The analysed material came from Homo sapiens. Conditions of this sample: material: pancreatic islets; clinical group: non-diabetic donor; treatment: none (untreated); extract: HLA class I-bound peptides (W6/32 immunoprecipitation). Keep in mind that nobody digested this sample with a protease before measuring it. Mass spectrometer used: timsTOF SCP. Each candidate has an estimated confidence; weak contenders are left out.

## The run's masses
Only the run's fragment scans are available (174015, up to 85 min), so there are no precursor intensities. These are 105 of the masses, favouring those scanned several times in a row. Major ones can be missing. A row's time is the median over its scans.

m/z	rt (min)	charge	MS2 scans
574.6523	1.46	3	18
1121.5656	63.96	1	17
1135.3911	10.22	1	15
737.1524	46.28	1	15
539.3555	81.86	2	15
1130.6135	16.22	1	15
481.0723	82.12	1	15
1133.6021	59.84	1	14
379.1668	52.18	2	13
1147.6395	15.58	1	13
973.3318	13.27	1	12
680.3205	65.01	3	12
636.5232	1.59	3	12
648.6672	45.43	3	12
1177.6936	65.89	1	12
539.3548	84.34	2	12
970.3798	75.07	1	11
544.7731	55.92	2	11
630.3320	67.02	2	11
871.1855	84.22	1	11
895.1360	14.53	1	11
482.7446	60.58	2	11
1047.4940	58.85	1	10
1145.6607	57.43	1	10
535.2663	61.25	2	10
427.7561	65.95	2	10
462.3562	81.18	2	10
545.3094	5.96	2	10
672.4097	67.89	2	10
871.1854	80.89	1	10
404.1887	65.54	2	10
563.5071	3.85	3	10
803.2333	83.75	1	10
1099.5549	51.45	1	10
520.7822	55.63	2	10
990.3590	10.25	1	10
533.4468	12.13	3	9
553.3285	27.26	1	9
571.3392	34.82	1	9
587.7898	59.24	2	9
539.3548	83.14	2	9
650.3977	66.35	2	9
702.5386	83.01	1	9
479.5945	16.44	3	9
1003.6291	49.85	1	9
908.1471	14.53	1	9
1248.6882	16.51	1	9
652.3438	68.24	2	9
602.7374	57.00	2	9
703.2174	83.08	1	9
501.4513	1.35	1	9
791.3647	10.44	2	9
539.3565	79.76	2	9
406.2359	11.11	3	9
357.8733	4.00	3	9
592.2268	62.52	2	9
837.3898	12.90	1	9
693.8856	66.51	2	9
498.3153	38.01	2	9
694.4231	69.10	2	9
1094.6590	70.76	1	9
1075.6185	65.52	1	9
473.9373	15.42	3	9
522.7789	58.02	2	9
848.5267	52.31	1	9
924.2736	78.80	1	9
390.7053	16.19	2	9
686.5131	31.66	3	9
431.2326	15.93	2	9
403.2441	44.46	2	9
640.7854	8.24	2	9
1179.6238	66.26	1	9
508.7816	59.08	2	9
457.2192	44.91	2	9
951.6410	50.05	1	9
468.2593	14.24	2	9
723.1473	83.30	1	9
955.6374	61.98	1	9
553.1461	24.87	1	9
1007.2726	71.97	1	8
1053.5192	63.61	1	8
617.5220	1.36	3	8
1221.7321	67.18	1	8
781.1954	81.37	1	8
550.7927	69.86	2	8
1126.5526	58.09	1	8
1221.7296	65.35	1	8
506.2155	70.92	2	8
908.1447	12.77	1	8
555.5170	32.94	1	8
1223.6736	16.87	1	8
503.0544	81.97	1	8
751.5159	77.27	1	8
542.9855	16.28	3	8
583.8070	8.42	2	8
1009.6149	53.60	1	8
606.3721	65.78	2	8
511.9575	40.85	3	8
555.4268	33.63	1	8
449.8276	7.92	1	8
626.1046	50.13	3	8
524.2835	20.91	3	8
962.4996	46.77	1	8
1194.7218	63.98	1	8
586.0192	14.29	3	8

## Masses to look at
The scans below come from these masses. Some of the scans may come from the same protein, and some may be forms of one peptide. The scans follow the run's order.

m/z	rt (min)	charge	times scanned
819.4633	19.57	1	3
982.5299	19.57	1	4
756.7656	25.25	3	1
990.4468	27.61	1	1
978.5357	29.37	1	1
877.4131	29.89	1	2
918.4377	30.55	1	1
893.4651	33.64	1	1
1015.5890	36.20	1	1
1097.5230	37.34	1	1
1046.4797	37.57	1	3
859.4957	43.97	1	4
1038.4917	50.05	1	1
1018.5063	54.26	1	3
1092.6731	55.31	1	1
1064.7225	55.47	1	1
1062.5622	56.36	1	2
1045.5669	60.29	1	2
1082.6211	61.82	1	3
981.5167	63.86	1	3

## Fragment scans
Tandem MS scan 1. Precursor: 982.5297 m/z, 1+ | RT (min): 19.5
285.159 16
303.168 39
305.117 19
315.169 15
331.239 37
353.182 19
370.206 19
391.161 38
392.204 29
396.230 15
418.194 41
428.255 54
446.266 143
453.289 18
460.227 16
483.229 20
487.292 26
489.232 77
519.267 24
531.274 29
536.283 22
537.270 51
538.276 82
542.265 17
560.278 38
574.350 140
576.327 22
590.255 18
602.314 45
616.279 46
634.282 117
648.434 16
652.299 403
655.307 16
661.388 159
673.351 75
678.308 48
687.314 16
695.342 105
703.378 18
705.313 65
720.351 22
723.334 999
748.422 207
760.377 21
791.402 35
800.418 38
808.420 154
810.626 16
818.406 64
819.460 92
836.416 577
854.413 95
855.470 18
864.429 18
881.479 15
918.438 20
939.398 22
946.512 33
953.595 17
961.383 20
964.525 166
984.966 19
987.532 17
Possible identities:
1. YASSKDAIK: very strong
Protein: Cofilin-1 (CFL1, P23528) (or a close relative)
Interpreted peaks: 285.159 int SSK-H2O | 303.168 int SSK | 315.169 int KDA | 331.239 y_3 | 391.161 b_4-H2O | 418.194 int SSKD | 428.255 y_4-H2O | 446.266 y_4 | 519.267 b_5-H2O | 537.270 b_5 | 574.350 y_5 | 634.282 b_6-H2O | 652.299 b_6 | 661.388 y_6 | 695.342 a_7 | 705.313 b_7-H2O | 723.334 b_7 | 748.422 y_7 | 808.420 a_8 | 818.406 b_8-H2O | 819.460 y_8 | 836.416 b_8 | 964.525 parent-H2O

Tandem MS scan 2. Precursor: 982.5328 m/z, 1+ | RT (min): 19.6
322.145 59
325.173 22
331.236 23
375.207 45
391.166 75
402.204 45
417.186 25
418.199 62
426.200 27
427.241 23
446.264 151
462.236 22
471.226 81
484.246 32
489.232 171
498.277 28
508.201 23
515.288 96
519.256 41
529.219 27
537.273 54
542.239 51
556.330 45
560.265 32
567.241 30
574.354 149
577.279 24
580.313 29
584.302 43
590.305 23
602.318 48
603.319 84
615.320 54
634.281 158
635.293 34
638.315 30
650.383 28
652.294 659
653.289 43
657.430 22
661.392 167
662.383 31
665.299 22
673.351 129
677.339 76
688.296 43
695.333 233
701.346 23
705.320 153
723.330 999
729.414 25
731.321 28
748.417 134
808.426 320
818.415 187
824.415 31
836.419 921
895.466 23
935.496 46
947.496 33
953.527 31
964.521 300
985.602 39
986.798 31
Same precursor as scan 1 and at about the same time. Recurring here: that scan's b_6, b_7, b_8, y_3, y_4, y_5, y_6 and y_7.
Possible identities:
1. YASSKDAIK: very strong
Protein: Cofilin-1 (CFL1, P23528) (or a close relative)
Interpreted peaks: 322.145 b_3 | 331.236 y_3 | 391.166 b_4-H2O | 402.204 int SKDA | 418.199 int SSKD | 446.264 y_4 | 519.256 b_5-H2O | 537.273 b_5 | 556.330 y_5-H2O | 574.354 y_5 | 634.281 b_6-H2O | 635.293 b_6-NH3 | 652.294 b_6 | 653.289 b_6 isotope | 661.392 y_6 | 695.333 a_7 | 705.320 b_7-H2O | 723.330 b_7 | 748.417 y_7 | 808.426 a_8 | 818.415 b_8-H2O | 836.419 b_8 | 964.521 parent-H2O

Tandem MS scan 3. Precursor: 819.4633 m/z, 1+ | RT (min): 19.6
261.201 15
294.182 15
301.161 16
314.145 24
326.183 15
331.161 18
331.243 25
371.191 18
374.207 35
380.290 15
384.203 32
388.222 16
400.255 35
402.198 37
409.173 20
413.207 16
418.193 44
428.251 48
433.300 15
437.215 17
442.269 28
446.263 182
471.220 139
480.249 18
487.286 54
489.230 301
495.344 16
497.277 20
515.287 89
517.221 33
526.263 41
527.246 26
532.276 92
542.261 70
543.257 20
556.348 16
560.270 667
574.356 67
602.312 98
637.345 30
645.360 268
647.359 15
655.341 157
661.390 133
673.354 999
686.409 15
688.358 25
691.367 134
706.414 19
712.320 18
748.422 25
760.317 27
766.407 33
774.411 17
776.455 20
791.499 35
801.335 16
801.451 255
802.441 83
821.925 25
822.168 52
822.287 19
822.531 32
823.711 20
Compared with scan 1, this peptide measures about 163.07 Da lighter. Shared peaks include that scan's y_4, y_5, y_6 and y_7. Shifted by that mass: scan 1's b_5 to 374.207 (b_4 here), b_6 to 489.230 (b_5 here), b_7 to 560.270 (b_6 here), b_8 to 673.354 (b_7 here).
Possible identities:
1. ASSKDAIK: very strong
Protein: Cofilin-1 (CFL1, P23528) (or a close relative)
Interpreted peaks: 331.161 int SKD | 374.207 b_4 | 402.198 int SKDA | 418.193 int SSKD | 428.251 y_4-H2O | 446.263 y_4 | 471.220 b_5-H2O | 489.230 b_5 | 532.276 a_6 | 542.261 b_6-H2O | 543.257 b_6-H2O isotope | 556.348 y_5-H2O | 560.270 b_6 | 574.356 y_5 | 645.360 a_7 | 655.341 b_7-H2O | 661.390 y_6 | 673.354 b_7 | 748.422 y_7 | 801.451 parent-H2O | 802.441 parent-NH3

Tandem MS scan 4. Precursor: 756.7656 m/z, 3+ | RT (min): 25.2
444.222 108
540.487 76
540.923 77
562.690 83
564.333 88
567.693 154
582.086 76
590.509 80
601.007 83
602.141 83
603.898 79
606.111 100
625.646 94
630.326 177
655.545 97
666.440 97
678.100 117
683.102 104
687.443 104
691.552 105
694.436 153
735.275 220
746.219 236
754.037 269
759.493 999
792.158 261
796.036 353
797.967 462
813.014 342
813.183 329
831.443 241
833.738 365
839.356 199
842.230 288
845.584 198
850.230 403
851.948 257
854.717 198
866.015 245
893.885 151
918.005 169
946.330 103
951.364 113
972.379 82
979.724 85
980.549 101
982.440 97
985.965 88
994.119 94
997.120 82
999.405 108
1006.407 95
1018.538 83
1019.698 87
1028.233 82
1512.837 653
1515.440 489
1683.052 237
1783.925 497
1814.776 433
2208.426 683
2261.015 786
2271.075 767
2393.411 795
Possible identities: not identified

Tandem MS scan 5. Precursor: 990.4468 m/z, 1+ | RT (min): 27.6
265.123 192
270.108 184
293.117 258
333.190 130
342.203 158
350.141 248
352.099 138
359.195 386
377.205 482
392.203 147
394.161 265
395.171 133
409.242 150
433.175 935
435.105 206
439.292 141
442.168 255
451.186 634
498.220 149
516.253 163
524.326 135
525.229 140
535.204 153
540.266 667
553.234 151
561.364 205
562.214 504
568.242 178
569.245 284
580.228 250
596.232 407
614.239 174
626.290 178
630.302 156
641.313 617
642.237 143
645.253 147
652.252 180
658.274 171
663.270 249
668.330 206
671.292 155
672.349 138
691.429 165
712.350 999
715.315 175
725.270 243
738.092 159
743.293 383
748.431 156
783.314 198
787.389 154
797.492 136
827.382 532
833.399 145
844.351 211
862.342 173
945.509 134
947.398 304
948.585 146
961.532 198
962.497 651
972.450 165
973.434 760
Possible identities:
1. YDATYETK: very strong
Protein: Cofilin-1 (CFL1, P23528) (or a close relative)
Interpreted peaks: 265.123 int TY | 293.117 int YE | 350.141 b_3 | 359.195 y_3-H2O | 377.205 y_3 | 394.161 int TYE | 395.171 int TYE isotope | 433.175 b_4-H2O | 451.186 b_4 | 540.266 y_4 | 596.232 b_5-H2O | 614.239 b_5 | 641.313 y_5 | 712.350 y_6 | 725.270 b_6-H2O | 743.293 b_6 | 827.382 y_7 | 844.351 b_7 | 972.450 parent-H2O | 973.434 parent-NH3

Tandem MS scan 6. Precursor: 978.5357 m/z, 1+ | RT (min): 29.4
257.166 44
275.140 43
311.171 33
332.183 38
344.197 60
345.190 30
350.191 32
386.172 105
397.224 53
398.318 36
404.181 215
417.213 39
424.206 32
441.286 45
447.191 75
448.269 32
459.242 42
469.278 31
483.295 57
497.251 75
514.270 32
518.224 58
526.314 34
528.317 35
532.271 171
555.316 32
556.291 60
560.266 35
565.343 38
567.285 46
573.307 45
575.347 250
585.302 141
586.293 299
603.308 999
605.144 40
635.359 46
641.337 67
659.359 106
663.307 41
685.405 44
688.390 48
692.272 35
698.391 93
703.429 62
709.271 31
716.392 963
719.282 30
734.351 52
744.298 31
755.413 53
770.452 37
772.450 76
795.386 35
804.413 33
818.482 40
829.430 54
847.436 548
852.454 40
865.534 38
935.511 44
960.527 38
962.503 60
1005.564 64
Possible identities:
1. TSSQKALML: very strong
Protein: Ubiquitin-conjugating enzyme E2 R2 (UBE2R2, Q712K3)
Interpreted peaks: 344.197 int SQK | 386.172 b_4-H2O | 404.181 b_4 | 441.286 int QKAL | 514.270 b_5-H2O | 532.271 b_5 | 575.347 y_5 | 585.302 b_6-H2O | 586.293 b_6-NH3 | 603.308 b_6 | 688.390 a_7 | 698.391 b_7-H2O | 703.429 y_6 | 716.392 b_7 | 772.450 y_7-H2O | 829.430 b_8-H2O | 847.436 b_8 | 960.527 parent-H2O

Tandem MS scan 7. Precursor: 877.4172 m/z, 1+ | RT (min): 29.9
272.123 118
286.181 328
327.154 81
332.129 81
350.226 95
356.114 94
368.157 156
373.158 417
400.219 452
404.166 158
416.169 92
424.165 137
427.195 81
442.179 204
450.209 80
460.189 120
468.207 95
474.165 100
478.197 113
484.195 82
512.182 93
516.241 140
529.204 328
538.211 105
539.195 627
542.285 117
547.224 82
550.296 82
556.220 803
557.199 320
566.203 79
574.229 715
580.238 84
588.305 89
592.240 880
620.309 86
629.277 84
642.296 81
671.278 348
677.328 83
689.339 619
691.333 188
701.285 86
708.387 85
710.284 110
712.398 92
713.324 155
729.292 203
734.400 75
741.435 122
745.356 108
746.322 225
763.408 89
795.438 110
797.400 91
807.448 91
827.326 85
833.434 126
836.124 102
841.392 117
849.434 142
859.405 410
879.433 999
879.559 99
Possible identities:
1. GMTTSNPGL: very strong
Protein: Zinc finger MIZ domain-containing protein 1 (ZMIZ1, Q9ULJ6)
Interpreted peaks: 286.181 y_3 | 373.158 b_4-H2O | 400.219 y_4 | 450.209 a_5 | 460.189 b_5-H2O | 478.197 b_5 | 574.229 b_6-H2O | 588.305 y_6 | 592.240 b_6 | 671.278 b_7-H2O | 689.339 y_7 | 729.292 b_8-NH3 | 746.322 b_8 | 859.405 parent-H2O

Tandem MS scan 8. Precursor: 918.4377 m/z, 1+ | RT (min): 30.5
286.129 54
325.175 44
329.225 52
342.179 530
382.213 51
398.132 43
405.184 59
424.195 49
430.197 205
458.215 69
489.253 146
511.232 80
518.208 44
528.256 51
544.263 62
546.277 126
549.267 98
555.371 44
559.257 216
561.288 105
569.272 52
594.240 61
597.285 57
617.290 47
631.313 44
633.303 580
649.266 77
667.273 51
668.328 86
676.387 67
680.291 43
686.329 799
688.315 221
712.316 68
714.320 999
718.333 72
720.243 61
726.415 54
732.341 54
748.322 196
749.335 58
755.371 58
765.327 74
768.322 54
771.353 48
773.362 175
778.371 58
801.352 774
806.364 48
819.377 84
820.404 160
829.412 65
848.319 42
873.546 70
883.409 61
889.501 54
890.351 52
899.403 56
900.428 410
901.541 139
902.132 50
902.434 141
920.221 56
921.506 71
Possible identities:
1. GLDSGFHSV: very strong
Protein: Leucine-rich repeat and calponin homology domain-containing protein 4 (LRCH4, O75427)
Interpreted peaks: 342.179 y_3 | 430.197 b_5 | 489.253 y_4 | 528.256 y_5-H2O | 546.277 y_5 | 559.257 b_6-H2O | 633.303 y_6 | 686.329 a_7 | 714.320 b_7 | 748.322 y_7 | 749.335 y_7 isotope | 773.362 a_8 | 801.352 b_8 | 900.428 parent-H2O

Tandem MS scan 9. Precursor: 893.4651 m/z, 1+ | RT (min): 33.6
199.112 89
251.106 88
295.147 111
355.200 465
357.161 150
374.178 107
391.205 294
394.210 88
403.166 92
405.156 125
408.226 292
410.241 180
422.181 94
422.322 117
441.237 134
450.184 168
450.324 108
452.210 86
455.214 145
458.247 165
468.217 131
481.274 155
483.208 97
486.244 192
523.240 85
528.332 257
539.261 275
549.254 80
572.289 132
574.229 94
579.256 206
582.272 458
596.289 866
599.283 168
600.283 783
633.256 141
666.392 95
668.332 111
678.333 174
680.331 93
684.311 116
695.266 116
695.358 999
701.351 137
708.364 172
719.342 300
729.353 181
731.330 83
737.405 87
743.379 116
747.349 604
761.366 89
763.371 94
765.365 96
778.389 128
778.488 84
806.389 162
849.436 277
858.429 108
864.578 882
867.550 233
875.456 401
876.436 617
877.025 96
Possible identities:
1. PTVGMNFK: very strong
Protein: Small ribosomal subunit protein eS17 (RPS17, P08708)
Interpreted peaks: 199.112 b_2 | 355.200 b_4 | 408.226 y_3 | 450.184 int GMNF | 458.247 a_5 | 486.244 b_5 | 539.261 y_4 | 572.289 a_6 | 579.256 y_5-NH3 | 582.272 b_6-H2O | 596.289 y_5 | 600.283 b_6 | 678.333 y_6-NH3 | 695.358 y_6 | 747.349 b_7 | 778.389 y_7-H2O | 875.456 parent-H2O | 876.436 parent-NH3

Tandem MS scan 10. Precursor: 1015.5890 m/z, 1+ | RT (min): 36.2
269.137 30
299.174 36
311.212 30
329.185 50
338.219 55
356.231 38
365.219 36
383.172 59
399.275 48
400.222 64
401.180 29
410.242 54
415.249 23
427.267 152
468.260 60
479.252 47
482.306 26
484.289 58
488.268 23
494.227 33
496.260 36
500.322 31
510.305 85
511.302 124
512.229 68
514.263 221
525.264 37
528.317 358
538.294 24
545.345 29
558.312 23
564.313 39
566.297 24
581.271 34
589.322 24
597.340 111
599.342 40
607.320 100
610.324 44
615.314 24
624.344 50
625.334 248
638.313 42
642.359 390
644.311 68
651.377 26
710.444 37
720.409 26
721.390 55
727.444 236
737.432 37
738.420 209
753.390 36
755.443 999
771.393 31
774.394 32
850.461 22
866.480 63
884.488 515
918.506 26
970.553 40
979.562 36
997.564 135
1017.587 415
Possible identities:
1. KLNATNIEL: very strong
Protein: Proteasome subunit alpha type-5 (PSMA5, P28066)
Interpreted peaks: 299.174 int LNA | 329.185 int TNI | 356.231 b_3 | 399.275 a_4 | 400.222 int LNAT | 401.180 int NATN | 410.242 b_4-NH3 | 427.267 b_4 | 488.268 y_4 | 500.322 a_5 | 510.305 b_5-H2O | 528.317 b_5 | 589.322 y_5 | 624.344 b_6-H2O | 625.334 b_6-NH3 | 642.359 b_6 | 727.444 a_7 | 737.432 b_7-H2O | 738.420 b_7-NH3 | 755.443 b_7 | 774.394 y_7 | 866.480 b_8-H2O | 884.488 b_8 | 997.564 parent-H2O

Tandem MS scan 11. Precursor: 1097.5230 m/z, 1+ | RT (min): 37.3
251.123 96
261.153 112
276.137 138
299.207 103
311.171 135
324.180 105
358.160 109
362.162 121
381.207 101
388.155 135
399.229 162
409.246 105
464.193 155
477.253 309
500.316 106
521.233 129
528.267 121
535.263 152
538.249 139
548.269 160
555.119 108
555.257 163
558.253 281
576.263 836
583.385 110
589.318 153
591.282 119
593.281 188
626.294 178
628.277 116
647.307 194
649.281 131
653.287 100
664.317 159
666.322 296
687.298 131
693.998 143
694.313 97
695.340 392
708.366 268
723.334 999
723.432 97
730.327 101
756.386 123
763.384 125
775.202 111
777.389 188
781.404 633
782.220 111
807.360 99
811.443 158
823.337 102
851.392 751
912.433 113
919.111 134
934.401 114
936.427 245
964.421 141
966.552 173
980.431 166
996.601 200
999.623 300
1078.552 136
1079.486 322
Possible identities:
1. GQMKMFQEV: very strong
Protein: Interleukin-6 receptor subunit beta (IL6ST, P40189)
Interpreted peaks: 535.263 int KMFQ | 538.249 int MKMF | 548.269 a_5 | 558.253 b_5-H2O | 576.263 b_5 | 695.340 a_6 | 723.334 b_6 | 763.384 y_6-H2O | 851.392 b_7 | 912.433 y_7 | 980.431 b_8

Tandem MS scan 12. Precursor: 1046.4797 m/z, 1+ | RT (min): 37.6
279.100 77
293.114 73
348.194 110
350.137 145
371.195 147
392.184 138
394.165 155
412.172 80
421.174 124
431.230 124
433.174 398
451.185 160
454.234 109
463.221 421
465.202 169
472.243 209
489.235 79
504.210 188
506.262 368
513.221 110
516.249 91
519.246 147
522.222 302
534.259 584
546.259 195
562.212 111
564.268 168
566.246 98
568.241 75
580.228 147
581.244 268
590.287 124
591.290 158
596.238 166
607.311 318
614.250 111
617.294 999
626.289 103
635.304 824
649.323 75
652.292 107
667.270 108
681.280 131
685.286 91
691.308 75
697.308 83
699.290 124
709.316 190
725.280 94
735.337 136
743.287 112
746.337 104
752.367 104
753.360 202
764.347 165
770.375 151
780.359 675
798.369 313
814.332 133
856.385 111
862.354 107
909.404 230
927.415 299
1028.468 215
Possible identities:
1. ALYDATYET: very strong
Protein: Cofilin-1 (CFL1, P23528) (or a close relative)
Interpreted peaks: 279.100 int YD | 293.114 int YE | 348.194 b_3 | 350.137 int YDA | 392.184 int LYD | 394.165 y_3-H2O | 412.172 y_3 | 451.185 int YDAT | 463.221 b_4 | 465.202 int ATYE | 506.262 a_5 | 513.221 y_4 | 516.249 b_5-H2O | 534.259 b_5 | 566.246 y_5-H2O | 607.311 a_6 | 617.294 b_6-H2O | 635.304 b_6 | 681.280 y_6-H2O | 699.290 y_6 | 770.375 a_7 | 780.359 b_7-H2O | 798.369 b_7 | 862.354 y_7 | 909.404 b_8-H2O | 927.415 b_8 | 1028.468 parent-H2O

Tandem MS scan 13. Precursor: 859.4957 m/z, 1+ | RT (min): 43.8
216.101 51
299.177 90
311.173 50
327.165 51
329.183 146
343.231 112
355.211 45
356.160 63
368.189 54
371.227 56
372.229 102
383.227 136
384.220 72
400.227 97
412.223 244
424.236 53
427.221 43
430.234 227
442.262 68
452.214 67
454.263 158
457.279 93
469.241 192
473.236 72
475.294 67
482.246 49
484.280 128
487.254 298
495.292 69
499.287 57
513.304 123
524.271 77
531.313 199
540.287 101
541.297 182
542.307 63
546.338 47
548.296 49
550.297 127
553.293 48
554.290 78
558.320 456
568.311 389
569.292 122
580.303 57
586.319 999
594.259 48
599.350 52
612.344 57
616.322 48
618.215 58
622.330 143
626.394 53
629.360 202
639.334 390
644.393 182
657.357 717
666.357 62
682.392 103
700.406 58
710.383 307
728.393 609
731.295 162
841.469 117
Possible identities:
1. SQLTGVAAI: very strong
Protein: Protein pelota homolog (PELO, Q9BRX2)
Interpreted peaks: 216.101 b_2 | 299.177 int GVAA | 329.183 b_3 | 371.227 int LTGV | 412.223 b_4-H2O | 430.234 b_4 | 469.241 b_5-H2O | 487.254 b_5 | 513.304 y_6-H2O | 531.313 y_6 | 558.320 a_6 | 568.311 b_6-H2O | 569.292 b_6-NH3 | 586.319 b_6 | 626.394 y_7-H2O | 629.360 a_7 | 644.393 y_7 | 657.357 b_7 | 700.406 a_8 | 710.383 b_8-H2O | 728.393 b_8 | 841.469 parent-H2O

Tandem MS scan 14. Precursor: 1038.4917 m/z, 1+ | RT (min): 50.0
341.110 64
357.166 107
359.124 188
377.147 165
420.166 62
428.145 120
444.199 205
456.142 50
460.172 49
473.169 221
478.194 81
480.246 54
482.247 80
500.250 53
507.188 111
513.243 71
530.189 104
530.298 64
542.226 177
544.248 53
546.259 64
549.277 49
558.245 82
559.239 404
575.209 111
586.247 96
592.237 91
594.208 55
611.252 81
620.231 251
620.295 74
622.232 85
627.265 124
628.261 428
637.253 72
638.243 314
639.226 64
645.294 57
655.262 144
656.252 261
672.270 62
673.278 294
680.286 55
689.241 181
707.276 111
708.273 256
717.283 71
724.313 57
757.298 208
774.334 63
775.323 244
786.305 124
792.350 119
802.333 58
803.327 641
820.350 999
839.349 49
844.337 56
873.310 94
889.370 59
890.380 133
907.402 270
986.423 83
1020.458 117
Possible identities:
1. SLNEDNFSL: very strong
Protein: WD repeat-containing protein 72 (WDR72, Q3MJ13)
Interpreted peaks: 341.110 int NED-H2O | 359.124 int NED | 377.147 int DNF | 444.199 b_4 | 473.169 int NEDN | 480.246 y_4 | 559.239 b_5 | 645.294 a_6 | 655.262 b_6-H2O | 656.252 b_6-NH3 | 673.278 b_6 | 707.276 y_6-NH3 | 724.313 y_6 | 792.350 a_7 | 802.333 b_7-H2O | 803.327 b_7-NH3 | 820.350 b_7 | 889.370 b_8-H2O | 907.402 b_8 | 1020.458 parent-H2O

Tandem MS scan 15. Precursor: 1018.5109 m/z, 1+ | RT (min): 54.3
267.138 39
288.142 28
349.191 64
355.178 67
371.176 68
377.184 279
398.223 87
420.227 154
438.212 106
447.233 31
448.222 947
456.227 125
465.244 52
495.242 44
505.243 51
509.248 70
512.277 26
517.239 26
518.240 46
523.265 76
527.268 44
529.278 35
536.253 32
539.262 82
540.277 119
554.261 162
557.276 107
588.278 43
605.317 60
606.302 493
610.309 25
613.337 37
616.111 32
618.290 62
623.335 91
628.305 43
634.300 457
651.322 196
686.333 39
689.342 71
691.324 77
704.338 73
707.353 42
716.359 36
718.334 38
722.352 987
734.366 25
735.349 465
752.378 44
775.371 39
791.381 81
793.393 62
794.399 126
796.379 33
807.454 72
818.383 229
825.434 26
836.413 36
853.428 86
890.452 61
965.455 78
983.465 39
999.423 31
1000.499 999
Possible identities:
1. QPAPAWTTF: very strong
Protein: Solute carrier family 53 member 1 (XPR1, Q9UBH6)
Interpreted peaks: 267.138 y_2 | 355.178 int PAW | 377.184 b_4-NH3 | 447.233 b_5-H2O | 448.222 b_5-NH3 | 456.227 int PAWT | 465.244 b_5 | 523.265 int PAPAW | 536.253 y_4-H2O | 554.261 y_4 | 557.276 int PAWTT | 623.335 a_6 | 634.300 b_6-NH3 | 651.322 b_6 | 704.338 y_6-H2O | 722.352 y_6 | 734.366 b_7-H2O | 735.349 b_7-NH3 | 752.378 b_7 | 775.371 y_7-H2O | 793.393 y_7 | 825.434 a_8 | 836.413 b_8-NH3 | 853.428 b_8 | 890.452 y_8 | 1000.499 parent-H2O

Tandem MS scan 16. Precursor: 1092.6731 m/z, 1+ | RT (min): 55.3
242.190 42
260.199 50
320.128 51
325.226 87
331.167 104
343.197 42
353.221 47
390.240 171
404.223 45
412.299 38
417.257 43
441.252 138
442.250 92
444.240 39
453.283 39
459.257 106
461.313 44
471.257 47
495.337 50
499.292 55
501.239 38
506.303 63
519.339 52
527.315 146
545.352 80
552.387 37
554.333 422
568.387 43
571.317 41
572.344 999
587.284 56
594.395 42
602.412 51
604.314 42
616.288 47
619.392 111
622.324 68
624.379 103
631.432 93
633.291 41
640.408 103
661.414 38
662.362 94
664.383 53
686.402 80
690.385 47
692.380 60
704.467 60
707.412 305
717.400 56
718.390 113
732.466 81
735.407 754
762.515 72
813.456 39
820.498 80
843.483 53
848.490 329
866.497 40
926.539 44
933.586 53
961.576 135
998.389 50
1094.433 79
Possible identities:
1. TQTKLYLIL: very strong
Protein: SNF-related serine/threonine-protein kinase (SNRK, Q9NRH2)
Interpreted peaks: 242.190 int KL | 331.167 b_3 | 390.240 int LYL | 441.252 b_4-H2O | 459.257 b_4 | 506.303 int TKLY | 554.333 b_5-H2O | 572.344 b_5 | 707.412 a_6 | 717.400 b_6-H2O | 735.407 b_6 | 762.515 y_6 | 820.498 a_7 | 848.490 b_7 | 933.586 a_8 | 961.576 b_8

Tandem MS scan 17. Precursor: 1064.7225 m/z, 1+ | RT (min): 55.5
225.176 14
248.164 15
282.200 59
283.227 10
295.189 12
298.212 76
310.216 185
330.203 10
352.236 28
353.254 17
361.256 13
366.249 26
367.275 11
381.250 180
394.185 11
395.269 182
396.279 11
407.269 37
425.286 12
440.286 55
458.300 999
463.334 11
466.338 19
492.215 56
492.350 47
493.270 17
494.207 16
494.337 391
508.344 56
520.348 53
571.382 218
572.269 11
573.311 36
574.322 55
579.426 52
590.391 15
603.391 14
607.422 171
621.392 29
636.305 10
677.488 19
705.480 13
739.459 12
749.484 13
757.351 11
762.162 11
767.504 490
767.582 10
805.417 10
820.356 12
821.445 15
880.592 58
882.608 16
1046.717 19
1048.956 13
Possible identities:
1. ALIPVIPITK: very strong
Protein: Protein FAM117B (FAM117B, Q6P1L5)
Interpreted peaks: 248.164 y_2 | 298.212 b_3 | 310.216 int IPV | 361.256 y_3 | 367.275 a_4 | 395.269 b_4 | 396.279 b_4 isotope | 407.269 int PVIP | 440.286 y_4-H2O | 458.300 y_4 | 466.338 a_5 | 494.337 b_5 | 520.348 int PVIPI | 571.382 y_5 | 579.426 a_6 | 607.422 b_6 | 621.392 int PVIPIT | 749.484 y_7-H2O | 767.504 y_7 | 880.592 y_8 | 1046.717 parent-H2O

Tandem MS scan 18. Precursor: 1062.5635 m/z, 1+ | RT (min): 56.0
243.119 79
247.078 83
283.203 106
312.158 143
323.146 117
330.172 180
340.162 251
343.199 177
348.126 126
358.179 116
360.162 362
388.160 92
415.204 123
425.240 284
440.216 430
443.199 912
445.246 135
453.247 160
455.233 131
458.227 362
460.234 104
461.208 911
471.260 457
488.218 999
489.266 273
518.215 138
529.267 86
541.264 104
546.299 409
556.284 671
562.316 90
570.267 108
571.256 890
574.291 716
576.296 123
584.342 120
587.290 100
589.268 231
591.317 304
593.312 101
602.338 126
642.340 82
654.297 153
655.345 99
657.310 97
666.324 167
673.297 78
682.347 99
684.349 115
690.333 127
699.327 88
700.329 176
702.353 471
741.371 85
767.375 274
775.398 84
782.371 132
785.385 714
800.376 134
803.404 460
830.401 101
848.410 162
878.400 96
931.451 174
Possible identities:
1. TIMDLQTQL: very strong
Protein: ELKS/Rab6-interacting/CAST family member 1 (ERC1, Q8IUD2)
Interpreted peaks: 247.078 int MD | 343.199 y_3-H2O | 360.162 int IMD | 443.199 b_4-H2O | 458.227 int DLQT | 461.208 b_4 | 471.260 y_4-H2O | 488.218 int MDLQ | 489.266 y_4 | 546.299 a_5 | 556.284 b_5-H2O | 574.291 b_5 | 584.342 y_5-H2O | 602.338 y_5 | 684.349 b_6-H2O | 700.329 y_6-NH3 | 702.353 b_6 | 775.398 a_7 | 785.385 b_7-H2O | 803.404 b_7 | 830.401 y_7-H2O | 848.410 y_7 | 931.451 b_8

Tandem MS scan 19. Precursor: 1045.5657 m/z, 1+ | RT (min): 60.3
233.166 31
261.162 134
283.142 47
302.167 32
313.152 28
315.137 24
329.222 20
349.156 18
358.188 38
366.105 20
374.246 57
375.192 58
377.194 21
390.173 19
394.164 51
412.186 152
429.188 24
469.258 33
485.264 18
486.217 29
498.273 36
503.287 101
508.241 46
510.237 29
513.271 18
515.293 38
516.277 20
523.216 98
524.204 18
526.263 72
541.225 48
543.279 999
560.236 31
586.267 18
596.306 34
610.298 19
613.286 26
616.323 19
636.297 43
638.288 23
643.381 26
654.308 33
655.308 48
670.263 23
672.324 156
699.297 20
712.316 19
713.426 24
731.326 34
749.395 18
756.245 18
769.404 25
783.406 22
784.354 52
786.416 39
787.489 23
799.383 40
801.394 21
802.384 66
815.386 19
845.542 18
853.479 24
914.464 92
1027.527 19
Possible identities:
1. FLLEPANEI: very strong
Protein: Ral GTPase-activating protein subunit alpha-1 (RALGAPA1, Q6GYQ0)
Interpreted peaks: 233.166 a_2 | 261.162 b_2 | 283.142 int PAN | 315.137 int ANE | 374.246 b_3 | 375.192 y_3 | 412.186 int EPAN | 503.287 b_4 | 526.263 y_5-NH3 | 543.279 y_5 | 654.308 y_6-H2O | 655.308 y_6-NH3 | 672.324 y_6 | 914.464 b_8

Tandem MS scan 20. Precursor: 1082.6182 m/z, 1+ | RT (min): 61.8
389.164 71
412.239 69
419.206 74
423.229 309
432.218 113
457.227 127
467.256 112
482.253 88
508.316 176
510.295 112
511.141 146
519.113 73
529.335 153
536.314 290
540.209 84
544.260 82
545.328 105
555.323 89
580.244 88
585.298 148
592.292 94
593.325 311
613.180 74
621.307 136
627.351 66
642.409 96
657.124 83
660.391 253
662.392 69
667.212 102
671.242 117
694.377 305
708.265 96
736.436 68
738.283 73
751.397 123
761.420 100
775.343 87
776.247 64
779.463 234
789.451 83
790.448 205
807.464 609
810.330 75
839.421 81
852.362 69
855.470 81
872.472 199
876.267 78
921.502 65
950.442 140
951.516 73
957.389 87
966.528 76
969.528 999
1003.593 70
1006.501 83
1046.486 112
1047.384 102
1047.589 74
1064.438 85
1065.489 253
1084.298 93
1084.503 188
Possible identities:
1. LPPDIGTLGSL: very strong
Protein: Leucine-rich repeat and calponin homology domain-containing protein 4 (LRCH4, O75427)
Interpreted peaks: 423.229 b_4 | 508.316 a_5 | 536.314 b_5 | 593.325 b_6 | 660.391 y_7 | 694.377 b_7 | 779.463 a_8 | 789.451 b_8-H2O | 807.464 b_8 | 872.472 y_9 | 951.516 b_10 | 969.528 y_10

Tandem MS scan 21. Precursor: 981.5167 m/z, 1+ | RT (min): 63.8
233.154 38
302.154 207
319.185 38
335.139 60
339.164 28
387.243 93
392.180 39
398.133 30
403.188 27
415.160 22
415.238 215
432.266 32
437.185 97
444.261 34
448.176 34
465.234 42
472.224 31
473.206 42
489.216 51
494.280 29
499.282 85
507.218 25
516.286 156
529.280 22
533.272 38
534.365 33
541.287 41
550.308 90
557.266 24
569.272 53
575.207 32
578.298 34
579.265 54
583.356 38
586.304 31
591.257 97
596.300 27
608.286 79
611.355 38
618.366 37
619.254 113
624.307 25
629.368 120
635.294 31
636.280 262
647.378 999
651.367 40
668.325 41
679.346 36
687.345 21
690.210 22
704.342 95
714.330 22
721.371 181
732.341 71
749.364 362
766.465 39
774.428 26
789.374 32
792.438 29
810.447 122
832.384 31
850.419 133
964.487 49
Possible identities:
1. GNYPGFLTI: very strong
Protein: THO complex subunit 2 (THOC2, Q8NI27)
Interpreted peaks: 233.154 y_2 | 302.154 int PGF | 335.139 b_3 | 415.160 b_4-NH3 | 415.238 int PGFL | 489.216 b_5 | 516.286 int PGFLT | 608.286 a_6 | 619.254 b_6-NH3 | 629.368 y_6-H2O | 636.280 b_6 | 647.378 y_6 | 721.371 a_7 | 732.341 b_7-NH3 | 749.364 b_7 | 792.438 y_7-H2O | 810.447 y_7 | 832.384 b_8-H2O | 850.419 b_8 | 964.487 parent-NH3

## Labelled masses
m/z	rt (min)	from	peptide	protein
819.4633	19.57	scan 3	ASSKDAIK	CFL1 (or a close relative)
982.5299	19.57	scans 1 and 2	YASSKDAIK	CFL1 (or a close relative)
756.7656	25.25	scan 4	unlabelled	-
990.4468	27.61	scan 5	YDATYETK	CFL1 (or a close relative)
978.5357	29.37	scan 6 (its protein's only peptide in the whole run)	TSSQKALML	UBE2R2 (rests on one peptide)
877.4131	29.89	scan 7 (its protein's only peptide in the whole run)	GMTTSNPGL	ZMIZ1 (rests on one peptide)
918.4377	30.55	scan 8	GLDSGFHSV	LRCH4
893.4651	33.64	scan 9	PTVGMNFK	RPS17
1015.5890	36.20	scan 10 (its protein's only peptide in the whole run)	KLNATNIEL	PSMA5 (rests on one peptide)
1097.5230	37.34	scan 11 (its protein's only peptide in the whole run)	GQMKMFQEV	IL6ST (rests on one peptide)
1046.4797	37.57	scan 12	ALYDATYET	CFL1 (or a close relative)
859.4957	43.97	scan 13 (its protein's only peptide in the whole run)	SQLTGVAAI	PELO (rests on one peptide)
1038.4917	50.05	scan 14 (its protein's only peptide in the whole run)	SLNEDNFSL	WDR72 (rests on one peptide)
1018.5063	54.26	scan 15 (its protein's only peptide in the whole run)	QPAPAWTTF	XPR1 (rests on one peptide)
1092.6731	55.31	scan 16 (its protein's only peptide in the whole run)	TQTKLYLIL	SNRK (rests on one peptide)
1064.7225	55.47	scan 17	ALIPVIPITK	FAM117B
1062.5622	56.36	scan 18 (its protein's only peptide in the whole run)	TIMDLQTQL	ERC1 (rests on one peptide)
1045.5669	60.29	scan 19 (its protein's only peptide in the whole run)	FLLEPANEI	RALGAPA1 (rests on one peptide)
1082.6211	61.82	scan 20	LPPDIGTLGSL	LRCH4
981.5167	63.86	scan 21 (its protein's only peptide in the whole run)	GNYPGFLTI	THOC2 (rests on one peptide)

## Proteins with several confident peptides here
- Scans 1, 2, 3, 5 and 12: 4 peptides of Cofilin-1 (CFL1, P23528). These scans cover residues 83-92 and 117-125 of its 166 residues. Each could also come from a close relative.
- Scans 8 and 20: 2 peptides of Leucine-rich repeat and calponin homology domain-containing protein 4 (LRCH4, O75427). These scans cover residues 151-161 and 297-305 of its 683 residues.